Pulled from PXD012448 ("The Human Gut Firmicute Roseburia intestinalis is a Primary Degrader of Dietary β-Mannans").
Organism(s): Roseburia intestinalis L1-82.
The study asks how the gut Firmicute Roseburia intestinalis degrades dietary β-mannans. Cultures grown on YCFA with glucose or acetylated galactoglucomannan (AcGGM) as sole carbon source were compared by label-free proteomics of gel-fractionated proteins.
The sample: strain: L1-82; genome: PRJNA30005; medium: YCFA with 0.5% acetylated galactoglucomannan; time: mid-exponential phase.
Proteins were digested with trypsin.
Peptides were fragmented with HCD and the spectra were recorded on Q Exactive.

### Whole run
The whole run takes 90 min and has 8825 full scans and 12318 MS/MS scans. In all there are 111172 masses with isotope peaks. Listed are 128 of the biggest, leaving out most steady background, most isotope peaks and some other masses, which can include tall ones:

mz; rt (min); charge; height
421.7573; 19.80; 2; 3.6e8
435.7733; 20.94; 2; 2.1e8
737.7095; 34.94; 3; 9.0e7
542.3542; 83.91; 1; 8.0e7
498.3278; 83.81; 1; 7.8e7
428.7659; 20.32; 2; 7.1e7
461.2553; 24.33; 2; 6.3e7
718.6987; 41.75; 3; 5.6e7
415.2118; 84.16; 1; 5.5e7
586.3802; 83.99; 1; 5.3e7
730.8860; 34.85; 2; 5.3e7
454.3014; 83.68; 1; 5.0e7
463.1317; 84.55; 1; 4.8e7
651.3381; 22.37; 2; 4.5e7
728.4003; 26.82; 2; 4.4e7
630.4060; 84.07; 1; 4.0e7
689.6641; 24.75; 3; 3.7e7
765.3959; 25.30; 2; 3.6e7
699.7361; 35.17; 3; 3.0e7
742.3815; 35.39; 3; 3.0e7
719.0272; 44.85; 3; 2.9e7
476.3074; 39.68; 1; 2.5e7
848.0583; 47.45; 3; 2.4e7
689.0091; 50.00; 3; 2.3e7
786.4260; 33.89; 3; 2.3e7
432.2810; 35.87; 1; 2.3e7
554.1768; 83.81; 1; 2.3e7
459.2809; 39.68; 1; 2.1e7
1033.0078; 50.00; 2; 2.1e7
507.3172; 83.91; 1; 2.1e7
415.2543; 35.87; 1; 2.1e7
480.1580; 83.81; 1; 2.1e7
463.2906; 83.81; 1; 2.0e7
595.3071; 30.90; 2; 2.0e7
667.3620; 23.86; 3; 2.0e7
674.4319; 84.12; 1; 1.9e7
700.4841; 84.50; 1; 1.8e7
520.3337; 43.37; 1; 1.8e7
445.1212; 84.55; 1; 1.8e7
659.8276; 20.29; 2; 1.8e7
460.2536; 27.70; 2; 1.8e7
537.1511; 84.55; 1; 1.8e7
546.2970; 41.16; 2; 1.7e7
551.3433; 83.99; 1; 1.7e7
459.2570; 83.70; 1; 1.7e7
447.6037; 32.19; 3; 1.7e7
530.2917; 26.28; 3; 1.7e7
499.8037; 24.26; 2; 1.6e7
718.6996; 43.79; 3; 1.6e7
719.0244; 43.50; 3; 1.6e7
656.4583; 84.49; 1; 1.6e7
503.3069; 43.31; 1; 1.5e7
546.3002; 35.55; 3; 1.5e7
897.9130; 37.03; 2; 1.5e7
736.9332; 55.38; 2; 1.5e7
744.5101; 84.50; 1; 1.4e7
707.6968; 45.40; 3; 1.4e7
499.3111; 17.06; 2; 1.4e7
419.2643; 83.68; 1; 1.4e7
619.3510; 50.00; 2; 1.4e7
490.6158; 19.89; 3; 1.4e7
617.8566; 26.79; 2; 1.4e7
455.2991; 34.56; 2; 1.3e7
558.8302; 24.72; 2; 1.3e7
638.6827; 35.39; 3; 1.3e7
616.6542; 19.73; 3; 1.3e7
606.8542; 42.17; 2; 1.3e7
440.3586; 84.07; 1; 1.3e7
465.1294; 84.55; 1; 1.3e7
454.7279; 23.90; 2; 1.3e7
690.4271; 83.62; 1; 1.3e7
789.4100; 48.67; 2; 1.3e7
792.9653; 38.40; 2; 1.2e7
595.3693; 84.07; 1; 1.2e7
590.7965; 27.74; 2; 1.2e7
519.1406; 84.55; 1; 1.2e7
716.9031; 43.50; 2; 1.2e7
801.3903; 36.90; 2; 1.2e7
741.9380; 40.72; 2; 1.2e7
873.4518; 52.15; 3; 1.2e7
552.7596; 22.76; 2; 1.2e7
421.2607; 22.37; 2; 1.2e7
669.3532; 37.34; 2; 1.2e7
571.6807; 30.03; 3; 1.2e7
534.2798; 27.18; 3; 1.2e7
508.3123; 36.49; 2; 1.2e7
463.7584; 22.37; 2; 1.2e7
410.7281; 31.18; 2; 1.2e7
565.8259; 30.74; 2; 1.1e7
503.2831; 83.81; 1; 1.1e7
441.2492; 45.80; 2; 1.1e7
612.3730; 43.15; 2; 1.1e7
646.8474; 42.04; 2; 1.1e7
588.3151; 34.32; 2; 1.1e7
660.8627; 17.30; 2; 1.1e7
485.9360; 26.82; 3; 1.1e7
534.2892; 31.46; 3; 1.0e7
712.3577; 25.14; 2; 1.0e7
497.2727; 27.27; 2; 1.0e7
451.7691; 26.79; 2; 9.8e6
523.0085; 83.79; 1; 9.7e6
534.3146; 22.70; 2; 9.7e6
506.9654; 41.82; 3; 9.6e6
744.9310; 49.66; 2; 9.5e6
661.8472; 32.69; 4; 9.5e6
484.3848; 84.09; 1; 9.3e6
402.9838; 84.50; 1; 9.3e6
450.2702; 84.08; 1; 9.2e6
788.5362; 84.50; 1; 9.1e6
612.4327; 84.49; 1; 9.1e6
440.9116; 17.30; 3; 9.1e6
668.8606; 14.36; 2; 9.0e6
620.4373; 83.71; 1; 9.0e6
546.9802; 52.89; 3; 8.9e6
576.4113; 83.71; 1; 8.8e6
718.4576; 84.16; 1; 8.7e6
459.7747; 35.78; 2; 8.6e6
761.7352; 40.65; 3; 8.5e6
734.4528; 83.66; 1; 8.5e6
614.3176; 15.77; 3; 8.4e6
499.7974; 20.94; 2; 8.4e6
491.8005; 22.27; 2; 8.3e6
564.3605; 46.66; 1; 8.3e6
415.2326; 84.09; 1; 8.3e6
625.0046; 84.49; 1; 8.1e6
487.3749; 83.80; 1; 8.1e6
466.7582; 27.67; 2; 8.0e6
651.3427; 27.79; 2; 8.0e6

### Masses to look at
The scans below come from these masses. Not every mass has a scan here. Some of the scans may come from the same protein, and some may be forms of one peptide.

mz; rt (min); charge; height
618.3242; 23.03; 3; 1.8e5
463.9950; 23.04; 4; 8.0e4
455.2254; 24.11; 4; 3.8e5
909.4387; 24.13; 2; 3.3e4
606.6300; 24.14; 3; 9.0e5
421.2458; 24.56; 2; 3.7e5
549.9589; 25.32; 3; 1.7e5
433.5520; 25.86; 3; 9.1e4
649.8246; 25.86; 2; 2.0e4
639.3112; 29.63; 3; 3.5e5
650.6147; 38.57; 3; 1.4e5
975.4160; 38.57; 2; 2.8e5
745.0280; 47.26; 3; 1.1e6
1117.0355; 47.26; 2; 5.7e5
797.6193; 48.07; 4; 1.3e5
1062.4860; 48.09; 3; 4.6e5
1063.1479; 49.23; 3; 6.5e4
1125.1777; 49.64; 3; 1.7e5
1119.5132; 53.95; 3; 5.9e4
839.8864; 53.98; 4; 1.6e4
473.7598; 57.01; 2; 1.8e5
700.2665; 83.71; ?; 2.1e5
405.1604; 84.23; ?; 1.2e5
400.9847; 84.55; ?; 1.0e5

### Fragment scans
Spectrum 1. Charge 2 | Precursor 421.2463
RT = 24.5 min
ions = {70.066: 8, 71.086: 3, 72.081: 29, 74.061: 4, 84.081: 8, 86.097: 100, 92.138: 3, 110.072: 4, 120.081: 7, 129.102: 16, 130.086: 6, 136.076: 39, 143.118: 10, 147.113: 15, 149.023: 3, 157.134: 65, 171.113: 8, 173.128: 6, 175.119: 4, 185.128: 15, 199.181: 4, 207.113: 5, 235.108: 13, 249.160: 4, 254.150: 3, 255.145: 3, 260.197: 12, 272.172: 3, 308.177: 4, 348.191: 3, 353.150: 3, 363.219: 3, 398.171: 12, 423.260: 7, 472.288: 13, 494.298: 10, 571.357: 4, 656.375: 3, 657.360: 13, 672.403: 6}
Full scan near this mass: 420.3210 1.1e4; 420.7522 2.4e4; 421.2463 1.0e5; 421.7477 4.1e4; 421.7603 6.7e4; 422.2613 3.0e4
Explained peaks: 147.11 y1 +K; 260.20 y2 +L; 423.26 y3 +Y; 494.30 y4 +A; 657.36 y5 +Y; 185.13 b2 +AL; 348.19 b3 +Y; 129.10 y1-H2O; 130.09 y1-NH3; 157.13 a2; 207.11 YA-CO internal; 235.11 YA internal; 398.17 YAY internal; 84.08 immonium K-NH3; 86.10 immonium L/I; 136.08 immonium Y
Interpretation: ALYAYLK
ID confidence: 99%

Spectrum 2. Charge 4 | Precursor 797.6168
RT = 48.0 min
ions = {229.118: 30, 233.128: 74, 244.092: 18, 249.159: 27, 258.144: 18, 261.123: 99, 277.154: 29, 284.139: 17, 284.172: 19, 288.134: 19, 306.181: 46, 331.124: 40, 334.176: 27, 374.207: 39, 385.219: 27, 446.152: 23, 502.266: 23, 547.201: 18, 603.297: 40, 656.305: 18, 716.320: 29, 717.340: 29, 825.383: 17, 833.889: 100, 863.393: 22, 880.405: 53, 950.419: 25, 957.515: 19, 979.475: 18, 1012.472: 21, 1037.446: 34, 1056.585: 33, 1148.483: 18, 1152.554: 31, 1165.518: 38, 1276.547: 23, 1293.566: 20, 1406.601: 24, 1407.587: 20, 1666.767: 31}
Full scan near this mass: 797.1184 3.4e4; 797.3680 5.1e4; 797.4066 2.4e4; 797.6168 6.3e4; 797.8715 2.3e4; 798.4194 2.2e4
Explained peaks: 284.17 y2 +HK; 385.22 y3 +T; 716.32 y6 +SED; 863.39 y7 +F; 950.42 y8 +S; 1037.45 y9 +S; 1165.52 y10 +Q; 1293.57 y11 +Q; 1666.77 y14 +PYL; 833.89 y14++; 258.14 b3 +LGS; 1406.60 b12; 1148.48 y10-NH3; 1276.55 y11-NH3; 825.38 y14-NH3++; 656.31 b6-H2O; 331.12 DSQ internal; 374.21 IPY internal; 446.15 DSQD internal; 502.27 PYLQ internal
Interpretation: LGSEWTWTDSQDIPYLQQSSFSEDTHK via the M+2 peak
ID confidence: 85%
Competing matches: LGSEWTWTDSQ[Deamidated]DIPYLQQSSFSEDTHK via the M+1 peak (5%)

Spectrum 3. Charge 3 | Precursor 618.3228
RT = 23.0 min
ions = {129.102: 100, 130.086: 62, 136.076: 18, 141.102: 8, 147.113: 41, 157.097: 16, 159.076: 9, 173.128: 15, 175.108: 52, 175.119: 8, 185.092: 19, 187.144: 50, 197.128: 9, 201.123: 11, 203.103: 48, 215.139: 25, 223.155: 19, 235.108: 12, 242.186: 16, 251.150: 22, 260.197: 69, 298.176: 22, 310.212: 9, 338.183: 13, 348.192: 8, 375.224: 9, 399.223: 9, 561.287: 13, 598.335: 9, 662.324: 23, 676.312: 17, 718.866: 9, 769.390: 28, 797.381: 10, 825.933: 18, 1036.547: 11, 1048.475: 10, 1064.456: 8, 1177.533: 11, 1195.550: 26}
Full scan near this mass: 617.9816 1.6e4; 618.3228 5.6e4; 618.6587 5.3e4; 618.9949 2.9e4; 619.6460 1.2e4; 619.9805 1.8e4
Explained peaks: 147.11 y1 +K; 260.20 y2 +L; 375.22 y3 +D; 561.29 y5 +AD; 676.31 y6 +D; 1048.48 y9 +EDK; 1195.55 y10 +F; 662.32 y11++ +K; 718.87 y12++ +I; 769.39 y13++ +T; 825.93 y14++ +I; 203.10 b2 +TT; 797.38 b14++; 129.10 y1-H2O; 130.09 y1-NH3; 242.19 y2-H2O; 1177.53 y10-H2O; 185.09 b2-H2O; 298.18 b3-H2O; 399.22 b4-H2O; 175.11 a2; 187.14 TI-CO internal; 197.13 TI-H2O internal; 215.14 TI internal
Interpretation: TTITIKFEDKDADDLK
ID confidence: 99%

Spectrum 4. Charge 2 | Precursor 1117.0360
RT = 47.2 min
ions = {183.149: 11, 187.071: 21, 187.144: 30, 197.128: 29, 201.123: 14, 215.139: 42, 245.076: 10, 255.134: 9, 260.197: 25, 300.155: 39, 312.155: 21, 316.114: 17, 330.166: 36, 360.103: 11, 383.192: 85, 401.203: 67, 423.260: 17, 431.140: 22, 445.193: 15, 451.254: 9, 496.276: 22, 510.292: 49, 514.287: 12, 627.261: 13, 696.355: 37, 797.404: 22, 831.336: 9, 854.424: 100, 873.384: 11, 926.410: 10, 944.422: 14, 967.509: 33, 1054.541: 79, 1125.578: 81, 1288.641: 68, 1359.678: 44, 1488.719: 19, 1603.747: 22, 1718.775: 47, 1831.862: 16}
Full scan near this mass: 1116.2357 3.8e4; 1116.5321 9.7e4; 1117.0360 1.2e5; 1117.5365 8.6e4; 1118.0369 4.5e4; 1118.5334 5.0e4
Explained peaks: 260.20 y2 +LK; 423.26 y3 +Y; 510.29 y4 +S; 696.36 y6 +GE; 797.40 y7 +T; 854.42 y8 +G; 967.51 y9 +L; 1054.54 y10 +S; 1125.58 y11 +A; 1288.64 y12 +Y; 1359.68 y13 +A; 1488.72 y14 +E; 1603.75 y15 +D; 1718.78 y16 +D; 1831.86 y17 +L; 187.07 b2 +AD; 300.16 b3 +I; 401.20 b4 +T; 514.29 b5 +L; 873.38 b8 +DDE; 944.42 b9 +A; 383.19 b4-H2O; 496.28 b5-H2O; 926.41 b9-H2O; 187.14 IT-CO internal; 197.13 IT-H2O internal; 201.12 SL internal; 215.14 IT internal; 245.08 DE internal; 312.16 DIT-H2O internal; 316.11 DEA internal; 330.17 DIT internal; 360.10 DDE internal; 431.14 DDEA internal; 445.19 TLDD internal
Interpretation: ADITLDDEAYASLGTGESYLK via the M+1 peak
ID confidence: 99%

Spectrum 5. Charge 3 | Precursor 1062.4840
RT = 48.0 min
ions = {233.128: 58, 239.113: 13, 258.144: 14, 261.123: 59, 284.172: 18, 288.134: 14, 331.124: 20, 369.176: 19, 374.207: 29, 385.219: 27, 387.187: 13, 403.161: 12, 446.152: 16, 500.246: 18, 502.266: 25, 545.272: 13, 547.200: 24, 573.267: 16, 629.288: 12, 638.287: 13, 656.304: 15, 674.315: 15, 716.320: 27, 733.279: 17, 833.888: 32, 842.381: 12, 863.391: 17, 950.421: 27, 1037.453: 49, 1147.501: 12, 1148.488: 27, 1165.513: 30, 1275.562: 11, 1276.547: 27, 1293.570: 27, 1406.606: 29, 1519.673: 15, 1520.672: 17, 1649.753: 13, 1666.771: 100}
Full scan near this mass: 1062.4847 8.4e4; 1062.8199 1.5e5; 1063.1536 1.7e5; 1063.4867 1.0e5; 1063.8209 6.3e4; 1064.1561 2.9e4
Explained peaks: 284.17 y2 +HK; 385.22 y3 +T; 500.25 y4 +D; 629.29 y5 +E; 716.32 y6 +S; 863.39 y7 +F; 950.42 y8 +S; 1037.45 y9 +S; 1165.51 y10 +Q; 1293.57 y11 +Q; 1666.77 y14 +PYL; 833.89 y14++; 258.14 b3 +LGS; 387.19 b4 +E; 573.27 b5 +W; 674.32 b6 +T; 1519.67 b13; 1147.50 y10-H2O; 1148.49 y10-NH3; 1275.56 y11-H2O; 1276.55 y11-NH3; 638.29 y11-H2O++; 1649.75 y14-NH3; 369.18 b4-H2O; 656.30 b6-H2O; 842.38 b7-H2O; 545.27 a5; 233.13 PY-CO internal; 239.11 TH internal; 261.12 PY internal; 288.13 WT internal; 331.12 DSQ internal; 374.21 IPY internal; 403.16 SEW internal; 446.15 DSQD internal; 502.27 PYLQ internal; 1520.67 b13 isotope
Interpretation: LGSEWTWTDSQDIPYLQQSSFSEDTHK
ID confidence: 99%

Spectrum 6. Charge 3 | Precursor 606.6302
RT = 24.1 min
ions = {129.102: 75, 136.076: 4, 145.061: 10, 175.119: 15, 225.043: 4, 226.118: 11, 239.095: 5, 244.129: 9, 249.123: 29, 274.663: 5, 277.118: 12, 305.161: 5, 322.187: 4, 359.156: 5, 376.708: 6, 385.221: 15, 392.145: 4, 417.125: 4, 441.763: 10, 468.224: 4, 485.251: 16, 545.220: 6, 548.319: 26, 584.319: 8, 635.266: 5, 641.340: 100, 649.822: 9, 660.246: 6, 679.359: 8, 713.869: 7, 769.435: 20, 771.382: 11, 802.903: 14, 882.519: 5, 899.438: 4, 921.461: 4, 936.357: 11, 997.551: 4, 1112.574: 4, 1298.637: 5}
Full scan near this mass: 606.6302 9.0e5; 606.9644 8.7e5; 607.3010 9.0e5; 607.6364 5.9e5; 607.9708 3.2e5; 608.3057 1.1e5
Explained peaks: 175.12 y1 +R; 322.19 y2 +F; 485.25 y3 +Y; 584.32 y4 +V; 641.34 y5 +G; 769.44 y6 +K; 385.22 y6++; 882.52 y7 +L; 441.76 y7++; 997.55 y8 +D; 1112.57 y9 +D; 1298.64 y11 +DA; 649.82 y11++; 713.87 y12++ +K; 771.38 y13++ +D; 277.12 b2 +FE; 392.15 b3 +D; 635.27 b5 +KD; 936.36 b8 +ADD; 305.16 y2-NH3; 468.22 y3-NH3; 376.71 y6-NH3++; 249.12 a2; 244.13 DK internal; 359.16 DKD internal; 417.13 DADD internal; 136.08 immonium Y
Interpretation: FEDKDADDLKGVYFR
ID confidence: 99%
Another precursor seems to contribute: SGAPRPGFEGGQMPLYR [z=3] - 145.06 b2; 548.32 y4; 679.36 y5; 899.44 b9; 921.46 y8

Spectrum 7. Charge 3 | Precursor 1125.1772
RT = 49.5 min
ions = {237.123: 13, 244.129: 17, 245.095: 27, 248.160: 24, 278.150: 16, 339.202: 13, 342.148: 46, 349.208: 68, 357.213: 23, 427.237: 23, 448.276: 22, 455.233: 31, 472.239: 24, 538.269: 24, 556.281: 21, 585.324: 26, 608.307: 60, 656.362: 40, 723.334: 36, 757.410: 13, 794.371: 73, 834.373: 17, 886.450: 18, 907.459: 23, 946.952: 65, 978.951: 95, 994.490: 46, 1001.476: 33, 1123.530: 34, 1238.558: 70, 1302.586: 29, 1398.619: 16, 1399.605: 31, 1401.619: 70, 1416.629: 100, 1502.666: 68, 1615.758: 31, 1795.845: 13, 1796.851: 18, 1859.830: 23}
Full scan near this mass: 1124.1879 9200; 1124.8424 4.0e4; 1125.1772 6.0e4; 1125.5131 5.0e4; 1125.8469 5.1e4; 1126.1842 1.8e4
Explained peaks: 248.16 y2 +TK; 349.21 y3 +T; 448.28 y4 +V; 608.31 y5 +C[Carbamidomethyl]; 723.33 y6 +D; 794.37 y7 +A; 907.46 y8 +I; 994.49 y9 +S; 1123.53 y10 +E; 1238.56 y11 +D; 1401.62 y12 +Y; 1502.67 y13 +T; 1615.76 y14 +I; 1859.83 y16 +PM[Oxidation]; 978.95 y17++ +P; 244.13 b2 +DK; 357.21 b3 +L; 472.24 b4 +D; 585.32 b5 +L; 656.36 b6 +A; 757.41 b7 +T; 886.45 b8 +E; 1001.48 b9 +D; 1302.59 b11 +WD; 1416.63 b12 +N; 1795.85 y16-CH4SO; 946.95 y17-CH4SO++; 339.20 b3-H2O; 1398.62 b12-H2O; 1399.61 b12-NH3; 245.10 PM[Oxidation] internal; 342.15 PPM[Oxidation] internal; 455.23 PPM[Oxidation]I internal; 556.28 PPM[Oxidation]IT internal; 1796.85 y16-CH4SO isotope
Interpretation: DKLDLATEDWDNPPM[Oxidation]ITYDESIADC[Carbamidomethyl]VTTK via the M+1 peak
ID confidence: 99%

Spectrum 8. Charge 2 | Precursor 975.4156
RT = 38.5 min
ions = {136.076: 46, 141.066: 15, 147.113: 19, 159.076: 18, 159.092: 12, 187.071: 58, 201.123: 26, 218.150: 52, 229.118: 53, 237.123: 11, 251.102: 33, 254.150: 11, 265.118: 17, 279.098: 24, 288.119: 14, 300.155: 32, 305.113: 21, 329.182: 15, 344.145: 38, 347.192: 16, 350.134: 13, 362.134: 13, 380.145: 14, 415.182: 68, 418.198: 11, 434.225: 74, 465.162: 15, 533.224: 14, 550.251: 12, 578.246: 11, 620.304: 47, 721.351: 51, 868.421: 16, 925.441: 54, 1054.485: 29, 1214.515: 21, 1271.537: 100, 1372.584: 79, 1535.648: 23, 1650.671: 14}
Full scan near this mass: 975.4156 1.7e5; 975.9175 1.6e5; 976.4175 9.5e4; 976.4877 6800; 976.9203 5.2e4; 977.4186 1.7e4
Explained peaks: 147.11 y1 +K; 218.15 y2 +A; 347.19 y3 +E; 434.23 y4 +S; 620.30 y5 +W; 721.35 y6 +T; 868.42 y7 +F; 925.44 y8 +G; 1054.49 y9 +E; 1214.52 y10 +C[Carbamidomethyl]; 1271.54 y11 +G; 1372.58 y12 +T; 1535.65 y13 +Y; 1650.67 y14 +D; 187.07 b2 +AD; 300.16 b3 +L; 415.18 b4 +D; 578.25 b5 +Y; 201.12 y2-NH3; 329.18 y3-H2O; 159.08 a2; 550.25 a5; 229.12 DL internal; 237.12 YT-CO internal; 251.10 DY-CO internal; 265.12 YT internal; 279.10 DY internal; 288.12 SEA internal; 344.15 DLD internal; 362.13 DYT-H2O internal; 380.15 DYT internal; 136.08 immonium Y; 159.09 immonium W
Interpretation: ADLDYTGC[Carbamidomethyl]EGFTWSEAK
ID confidence: 99%

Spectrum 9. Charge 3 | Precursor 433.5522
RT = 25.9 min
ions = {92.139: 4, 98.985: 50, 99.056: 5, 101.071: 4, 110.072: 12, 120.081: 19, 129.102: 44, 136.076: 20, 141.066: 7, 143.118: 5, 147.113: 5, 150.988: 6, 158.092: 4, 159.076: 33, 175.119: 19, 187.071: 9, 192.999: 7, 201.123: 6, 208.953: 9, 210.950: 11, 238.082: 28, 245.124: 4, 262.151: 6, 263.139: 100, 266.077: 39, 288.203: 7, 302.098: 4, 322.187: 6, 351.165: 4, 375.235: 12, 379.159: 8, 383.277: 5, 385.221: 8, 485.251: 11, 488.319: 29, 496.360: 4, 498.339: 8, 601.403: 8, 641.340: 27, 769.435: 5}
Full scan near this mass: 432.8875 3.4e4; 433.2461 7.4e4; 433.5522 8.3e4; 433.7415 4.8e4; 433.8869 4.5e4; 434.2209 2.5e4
Against scan 6, this peptide measures about 519.23 Da lighter. The peaks in common include that scan's y1, y2, y3, y5, y6 and y6++.
Explained peaks: 175.12 y1 +R; 322.19 y2 +F; 485.25 y3 +Y; 641.34 y5 +GV; 769.44 y6 +K; 385.22 y6++; 187.07 b2 +DA; 302.10 b3 +D; 158.09 y1-NH3; 159.08 a2; 120.08 immonium F; 136.08 immonium Y
Interpretation: DADDLKGVYFR
ID confidence: 99%

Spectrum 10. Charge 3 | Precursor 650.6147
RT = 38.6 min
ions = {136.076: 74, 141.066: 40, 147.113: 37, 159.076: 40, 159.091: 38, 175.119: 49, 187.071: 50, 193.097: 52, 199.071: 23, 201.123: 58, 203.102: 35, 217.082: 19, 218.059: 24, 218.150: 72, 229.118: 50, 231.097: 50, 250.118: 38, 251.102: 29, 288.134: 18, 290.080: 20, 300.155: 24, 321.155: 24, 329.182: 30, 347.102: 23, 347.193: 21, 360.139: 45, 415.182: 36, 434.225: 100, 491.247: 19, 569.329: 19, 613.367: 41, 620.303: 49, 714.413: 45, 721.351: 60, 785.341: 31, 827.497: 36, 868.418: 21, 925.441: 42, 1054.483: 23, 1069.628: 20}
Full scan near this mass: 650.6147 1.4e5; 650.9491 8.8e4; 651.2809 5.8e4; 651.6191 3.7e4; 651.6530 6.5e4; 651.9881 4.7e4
The same neutral mass as scan 8, in a different charge state and at about the same time. Shared peaks include scan 8's y2, y3, y4, y5, y6, y7, y8 and y9.
Explained peaks: 147.11 y1 +K; 218.15 y2 +A; 347.19 y3 +E; 434.23 y4 +S; 620.30 y5 +W; 721.35 y6 +T; 868.42 y7 +F; 925.44 y8 +G; 1054.48 y9 +E; 187.07 b2 +AD; 300.16 b3 +L; 415.18 b4 +D; 201.12 y2-NH3; 329.18 y3-H2O; 159.08 a2; 199.07 SE-H2O internal; 217.08 SE internal; 218.06 GC[Carbamidomethyl] internal; 229.12 DL internal; 288.13 TW internal; 290.08 C[Carbamidomethyl]E internal; 347.10 GC[Carbamidomethyl]E internal; 136.08 immonium Y; 159.09 immonium W
Interpretation: ADLDYTGC[Carbamidomethyl]EGFTWSEAK
ID confidence: 99%
Another precursor seems to contribute: TEELITPILDR [z=2] - 175.12 y1; 231.10 b2; 360.14 b3; 613.37 y5; 714.41 y6; 827.50 y7; 1069.63 y9

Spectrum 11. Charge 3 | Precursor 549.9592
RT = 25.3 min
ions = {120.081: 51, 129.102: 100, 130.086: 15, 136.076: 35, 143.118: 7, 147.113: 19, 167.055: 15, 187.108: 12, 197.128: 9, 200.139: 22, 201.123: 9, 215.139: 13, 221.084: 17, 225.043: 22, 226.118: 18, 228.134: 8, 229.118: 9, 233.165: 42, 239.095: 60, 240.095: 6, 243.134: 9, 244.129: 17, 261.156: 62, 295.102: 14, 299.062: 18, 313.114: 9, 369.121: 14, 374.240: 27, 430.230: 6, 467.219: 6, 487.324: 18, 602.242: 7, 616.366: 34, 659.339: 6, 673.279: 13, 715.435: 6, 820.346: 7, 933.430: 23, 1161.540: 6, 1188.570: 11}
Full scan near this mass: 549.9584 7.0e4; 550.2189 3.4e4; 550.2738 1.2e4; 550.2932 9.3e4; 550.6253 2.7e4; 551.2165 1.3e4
Explained peaks: 147.11 y1 +K; 374.24 y3 +IN; 487.32 y4 +I; 616.37 y5 +E; 715.44 y6 +V; 1188.57 y11; 933.43 b9; 467.22 b9++; 1161.54 b11 +VE; 129.10 y1-H2O; 130.09 y1-NH3; 244.13 y2-NH3; 233.17 a2; 200.14 AK internal; 201.12 VE-CO internal; 215.14 EI-CO internal; 228.13 IN internal; 229.12 VE internal; 243.13 EI internal; 120.08 immonium F
Interpretation: IFAKN[Deamidated]GADDVEIINK
ID confidence: 90%

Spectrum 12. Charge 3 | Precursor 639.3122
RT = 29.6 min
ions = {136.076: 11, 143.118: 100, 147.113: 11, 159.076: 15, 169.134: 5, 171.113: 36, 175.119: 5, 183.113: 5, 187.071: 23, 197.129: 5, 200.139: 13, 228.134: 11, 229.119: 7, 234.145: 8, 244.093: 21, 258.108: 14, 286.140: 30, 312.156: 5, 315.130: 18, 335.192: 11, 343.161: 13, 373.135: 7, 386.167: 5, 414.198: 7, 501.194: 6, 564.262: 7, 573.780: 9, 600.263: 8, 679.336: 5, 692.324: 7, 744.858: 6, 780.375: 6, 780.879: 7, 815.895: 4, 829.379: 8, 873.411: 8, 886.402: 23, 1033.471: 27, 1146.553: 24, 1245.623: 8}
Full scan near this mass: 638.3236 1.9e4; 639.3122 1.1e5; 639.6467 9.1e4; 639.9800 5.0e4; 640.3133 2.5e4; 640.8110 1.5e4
Explained peaks: 147.11 y1 +K; 234.15 y2 +S; 335.19 y3 +T; 564.26 y5 +ND; 692.32 y6 +Q; 829.38 y7 +H; 886.40 y8 +G; 1033.47 y9 +F; 1146.55 y10 +L; 573.78 y10++; 1245.62 y11 +V; 744.86 y13++ +DQ; 780.38 y14++ +A; 815.90 y15++ +A; 873.41 y16++ +D; 171.11 b2 +GL; 286.14 b3 +D; 143.12 a2; 159.08 DA-CO internal; 187.07 DA internal; 200.14 QV-CO internal; 228.13 QV internal; 229.12 LD internal; 244.09 DQ internal; 258.11 DAA internal; 315.13 ADQ internal; 343.16 DQV internal; 373.14 DAAD internal; 386.17 AADQ internal; 414.20 ADQV internal; 780.88 y14++ isotope
Interpretation: GLDAADQVLFGHQNDTSK
ID confidence: 99%

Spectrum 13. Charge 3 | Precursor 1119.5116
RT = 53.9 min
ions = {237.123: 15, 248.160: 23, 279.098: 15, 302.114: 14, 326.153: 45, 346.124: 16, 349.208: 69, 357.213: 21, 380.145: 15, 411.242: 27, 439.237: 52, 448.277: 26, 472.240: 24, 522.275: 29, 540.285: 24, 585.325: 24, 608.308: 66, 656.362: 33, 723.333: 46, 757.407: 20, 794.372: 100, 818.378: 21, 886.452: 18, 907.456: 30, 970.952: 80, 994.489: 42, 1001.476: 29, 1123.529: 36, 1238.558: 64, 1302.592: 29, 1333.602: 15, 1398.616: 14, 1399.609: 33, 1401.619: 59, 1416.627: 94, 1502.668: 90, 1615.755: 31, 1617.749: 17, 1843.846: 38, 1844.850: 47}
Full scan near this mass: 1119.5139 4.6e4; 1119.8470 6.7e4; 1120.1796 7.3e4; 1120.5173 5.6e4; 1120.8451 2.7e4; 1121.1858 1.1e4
Explained peaks: 248.16 y2 +TK; 349.21 y3 +T; 448.28 y4 +V; 608.31 y5 +C[Carbamidomethyl]; 723.33 y6 +D; 794.37 y7 +A; 907.46 y8 +I; 994.49 y9 +S; 1123.53 y10 +E; 1238.56 y11 +D; 1401.62 y12 +Y; 1502.67 y13 +T; 1615.76 y14 +I; 1843.85 y16 +PM; 970.95 y17++ +P; 357.21 b3 +DKL; 472.24 b4 +D; 585.33 b5 +L; 656.36 b6 +A; 757.41 b7 +T; 886.45 b8 +E; 1001.48 b9 +D; 1302.59 b11 +WD; 1416.63 b12 +N; 1398.62 b12-H2O; 1399.61 b12-NH3; 279.10 YD internal; 302.11 DW internal; 326.15 PPM internal; 346.12 TED internal; 380.15 TYD internal; 439.24 PPMI internal; 540.29 PPMIT internal; 1844.85 y16 isotope
Interpretation: DKLDLATEDWDNPPMITYDESIADC[Carbamidomethyl]VTTK
ID confidence: 99%

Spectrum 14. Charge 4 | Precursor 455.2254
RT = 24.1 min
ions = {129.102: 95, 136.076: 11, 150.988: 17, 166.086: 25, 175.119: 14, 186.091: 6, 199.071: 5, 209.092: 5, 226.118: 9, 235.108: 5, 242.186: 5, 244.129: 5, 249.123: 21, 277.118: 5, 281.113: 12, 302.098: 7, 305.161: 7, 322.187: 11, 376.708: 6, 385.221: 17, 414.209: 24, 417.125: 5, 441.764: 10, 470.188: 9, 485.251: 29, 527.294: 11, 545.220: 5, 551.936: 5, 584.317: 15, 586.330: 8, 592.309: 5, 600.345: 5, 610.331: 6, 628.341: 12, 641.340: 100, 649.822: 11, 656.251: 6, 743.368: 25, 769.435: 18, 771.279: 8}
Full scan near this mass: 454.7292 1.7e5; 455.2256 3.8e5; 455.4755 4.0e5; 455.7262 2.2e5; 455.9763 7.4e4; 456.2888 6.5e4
The same neutral mass as scan 6, at another charge and at about the same time. Recurring here: that scan's y2, y3, y4, y5, y6, y6++, y7++ and y11++.
Explained peaks: 175.12 y1 +R; 322.19 y2 +F; 485.25 y3 +Y; 584.32 y4 +V; 641.34 y5 +G; 769.44 y6 +K; 385.22 y6++; 441.76 y7++ +L; 592.31 y10++ +ADD; 649.82 y11++ +D; 277.12 b2 +FE; 305.16 y2-NH3; 376.71 y6-NH3++; 249.12 a2; 242.19 LK internal; 244.13 DK internal; 302.10 DAD internal; 417.13 DADD internal; 136.08 immonium Y
Interpretation: FEDKDADDLKGVYFR
ID confidence: 99%

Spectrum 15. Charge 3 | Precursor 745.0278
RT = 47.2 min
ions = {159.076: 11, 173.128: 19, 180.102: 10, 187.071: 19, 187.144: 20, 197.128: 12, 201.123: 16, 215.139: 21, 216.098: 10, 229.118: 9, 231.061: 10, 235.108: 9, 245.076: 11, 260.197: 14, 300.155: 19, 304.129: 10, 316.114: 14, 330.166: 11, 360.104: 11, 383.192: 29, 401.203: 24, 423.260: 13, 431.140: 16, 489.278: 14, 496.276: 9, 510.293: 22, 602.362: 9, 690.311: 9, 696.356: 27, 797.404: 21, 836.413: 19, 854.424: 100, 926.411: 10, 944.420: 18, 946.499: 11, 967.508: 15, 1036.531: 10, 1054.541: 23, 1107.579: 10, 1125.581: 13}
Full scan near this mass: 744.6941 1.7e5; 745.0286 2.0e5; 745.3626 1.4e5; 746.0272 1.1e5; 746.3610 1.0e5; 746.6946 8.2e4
Explained peaks: 260.20 y2 +LK; 423.26 y3 +Y; 510.29 y4 +S; 696.36 y6 +GE; 797.40 y7 +T; 854.42 y8 +G; 967.51 y9 +L; 1054.54 y10 +S; 1125.58 y11 +A; 187.07 b2 +AD; 300.16 b3 +I; 401.20 b4 +T; 944.42 b9; 836.41 y8-H2O; 1036.53 y10-H2O; 383.19 b4-H2O; 496.28 b5-H2O; 926.41 b9-H2O; 159.08 a2; 173.13 SL-CO internal; 187.14 IT-CO internal; 197.13 IT-H2O internal; 201.12 SL internal; 215.14 IT internal; 216.10 GTG internal; 229.12 DI internal; 231.06 DD internal; 235.11 AY internal; 245.08 DE internal; 316.11 DEA internal; 330.17 DIT internal; 360.10 DDE internal; 431.14 DDEA internal
Interpretation: ADITLDDEAYASLGTGESYLK via the M+1 peak
ID confidence: 99%

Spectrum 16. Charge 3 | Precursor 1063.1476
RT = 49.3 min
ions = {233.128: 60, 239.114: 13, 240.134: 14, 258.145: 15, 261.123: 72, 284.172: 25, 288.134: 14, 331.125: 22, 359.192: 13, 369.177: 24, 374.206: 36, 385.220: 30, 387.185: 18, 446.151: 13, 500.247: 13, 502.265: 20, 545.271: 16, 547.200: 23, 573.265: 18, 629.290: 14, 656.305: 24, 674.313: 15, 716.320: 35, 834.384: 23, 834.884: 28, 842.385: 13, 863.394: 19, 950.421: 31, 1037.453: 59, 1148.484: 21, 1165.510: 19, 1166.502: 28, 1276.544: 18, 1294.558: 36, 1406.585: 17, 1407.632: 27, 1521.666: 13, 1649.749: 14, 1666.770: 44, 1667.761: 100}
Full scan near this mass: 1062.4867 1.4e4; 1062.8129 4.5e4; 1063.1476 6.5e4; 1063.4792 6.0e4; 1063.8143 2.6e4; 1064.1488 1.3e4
Explained peaks: 284.17 y2 +HK; 385.22 y3 +T; 500.25 y4 +D; 629.29 y5 +E; 716.32 y6 +S; 863.39 y7 +F; 950.42 y8 +S; 1037.45 y9 +S; 1165.51 y10 +Q; 1294.56 y11 +Q[Deamidated]; 1407.63 y12 +L; 1667.76 y14 +PY; 834.38 y14++; 258.15 b3 +LGS; 387.19 b4 +E; 573.27 b5 +W; 674.31 b6 +T; 1406.59 b12; 1148.48 y10-NH3; 1276.54 y11-H2O; 1649.75 y14-H2O; 240.13 b3-H2O; 369.18 b4-H2O; 656.31 b6-H2O; 842.39 b7-H2O; 359.19 a4; 545.27 a5; 233.13 PY-CO internal; 239.11 TH internal; 261.12 PY internal; 288.13 WT internal; 331.13 DSQ internal; 374.21 IPY internal; 446.15 DSQD internal; 834.88 y14++ isotope
Interpretation: LGSEWTWTDSQDIPYLQ[Deamidated]QSSFSEDTHK via the M+1 peak
ID confidence: 80%
Competing matches: LGSEWTWTDSQDIPYLQQ[Deamidated]SSFSEDTHK via the M+1 peak (10%)

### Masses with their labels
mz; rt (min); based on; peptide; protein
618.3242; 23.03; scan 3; TTITIKFEDKDADDLK; Fibronectin type III domain protein (C7GCP5)
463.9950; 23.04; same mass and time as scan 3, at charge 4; TTITIKFEDKDADDLK; Fibronectin type III domain protein (C7GCP5)
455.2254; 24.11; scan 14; FEDKDADDLKGVYFR; Fibronectin type III domain protein (C7GCP5)
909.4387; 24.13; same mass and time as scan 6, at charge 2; FEDKDADDLKGVYFR; Fibronectin type III domain protein (C7GCP5)
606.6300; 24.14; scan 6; FEDKDADDLKGVYFR; Fibronectin type III domain protein (C7GCP5)
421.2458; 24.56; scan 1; ALYAYLK; Fibronectin type III domain protein (C7GCP5)
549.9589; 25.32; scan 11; IFAKN[Deamidated]GADDVEIINK; Fibronectin type III domain protein (C7GCP5)
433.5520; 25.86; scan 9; DADDLKGVYFR; Fibronectin type III domain protein (C7GCP5)
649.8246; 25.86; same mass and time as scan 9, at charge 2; DADDLKGVYFR; Fibronectin type III domain protein (C7GCP5)
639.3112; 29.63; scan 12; GLDAADQVLFGHQNDTSK; Fibronectin type III domain protein (C7GCP5)
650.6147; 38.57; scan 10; ADLDYTGC[Carbamidomethyl]EGFTWSEAK; Fibronectin type III domain protein (C7GCP5)
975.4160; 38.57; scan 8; ADLDYTGC[Carbamidomethyl]EGFTWSEAK; Fibronectin type III domain protein (C7GCP5)
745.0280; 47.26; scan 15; ADITLDDEAYASLGTGESYLK via the M+1 peak; Fibronectin type III domain protein (C7GCP5)
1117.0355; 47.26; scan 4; ADITLDDEAYASLGTGESYLK via the M+1 peak; Fibronectin type III domain protein (C7GCP5)
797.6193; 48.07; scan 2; LGSEWTWTDSQDIPYLQQSSFSEDTHK via the M+2 peak; Fibronectin type III domain protein (C7GCP5)
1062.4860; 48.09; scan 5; LGSEWTWTDSQDIPYLQQSSFSEDTHK; Fibronectin type III domain protein (C7GCP5)
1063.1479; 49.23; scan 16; LGSEWTWTDSQDIPYLQ[Deamidated]QSSFSEDTHK via the M+1 peak (uncertain); Fibronectin type III domain protein (C7GCP5)
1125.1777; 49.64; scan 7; DKLDLATEDWDNPPM[Oxidation]ITYDESIADC[Carbamidomethyl]VTTK via the M+1 peak; Fibronectin type III domain protein (C7GCP5)
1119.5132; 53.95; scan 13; DKLDLATEDWDNPPMITYDESIADC[Carbamidomethyl]VTTK; Fibronectin type III domain protein (C7GCP5)
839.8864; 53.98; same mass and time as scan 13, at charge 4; DKLDLATEDWDNPPMITYDESIADC[Carbamidomethyl]VTTK; Fibronectin type III domain protein (C7GCP5)
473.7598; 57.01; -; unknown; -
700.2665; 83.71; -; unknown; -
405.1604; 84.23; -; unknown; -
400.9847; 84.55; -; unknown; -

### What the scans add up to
- Scans 1, 2, 3, 4, 5, 6, 7, 8, 9, 10, 11, 12, 13, 14, 15 and 16: 10 peptides of Fibronectin type III domain protein (ROSINTL182_07683, C7GCP5). These scans cover residues 63-91, 97-117, 124-171, 247-263, 298-312 and 410-434 of its 1320 residues.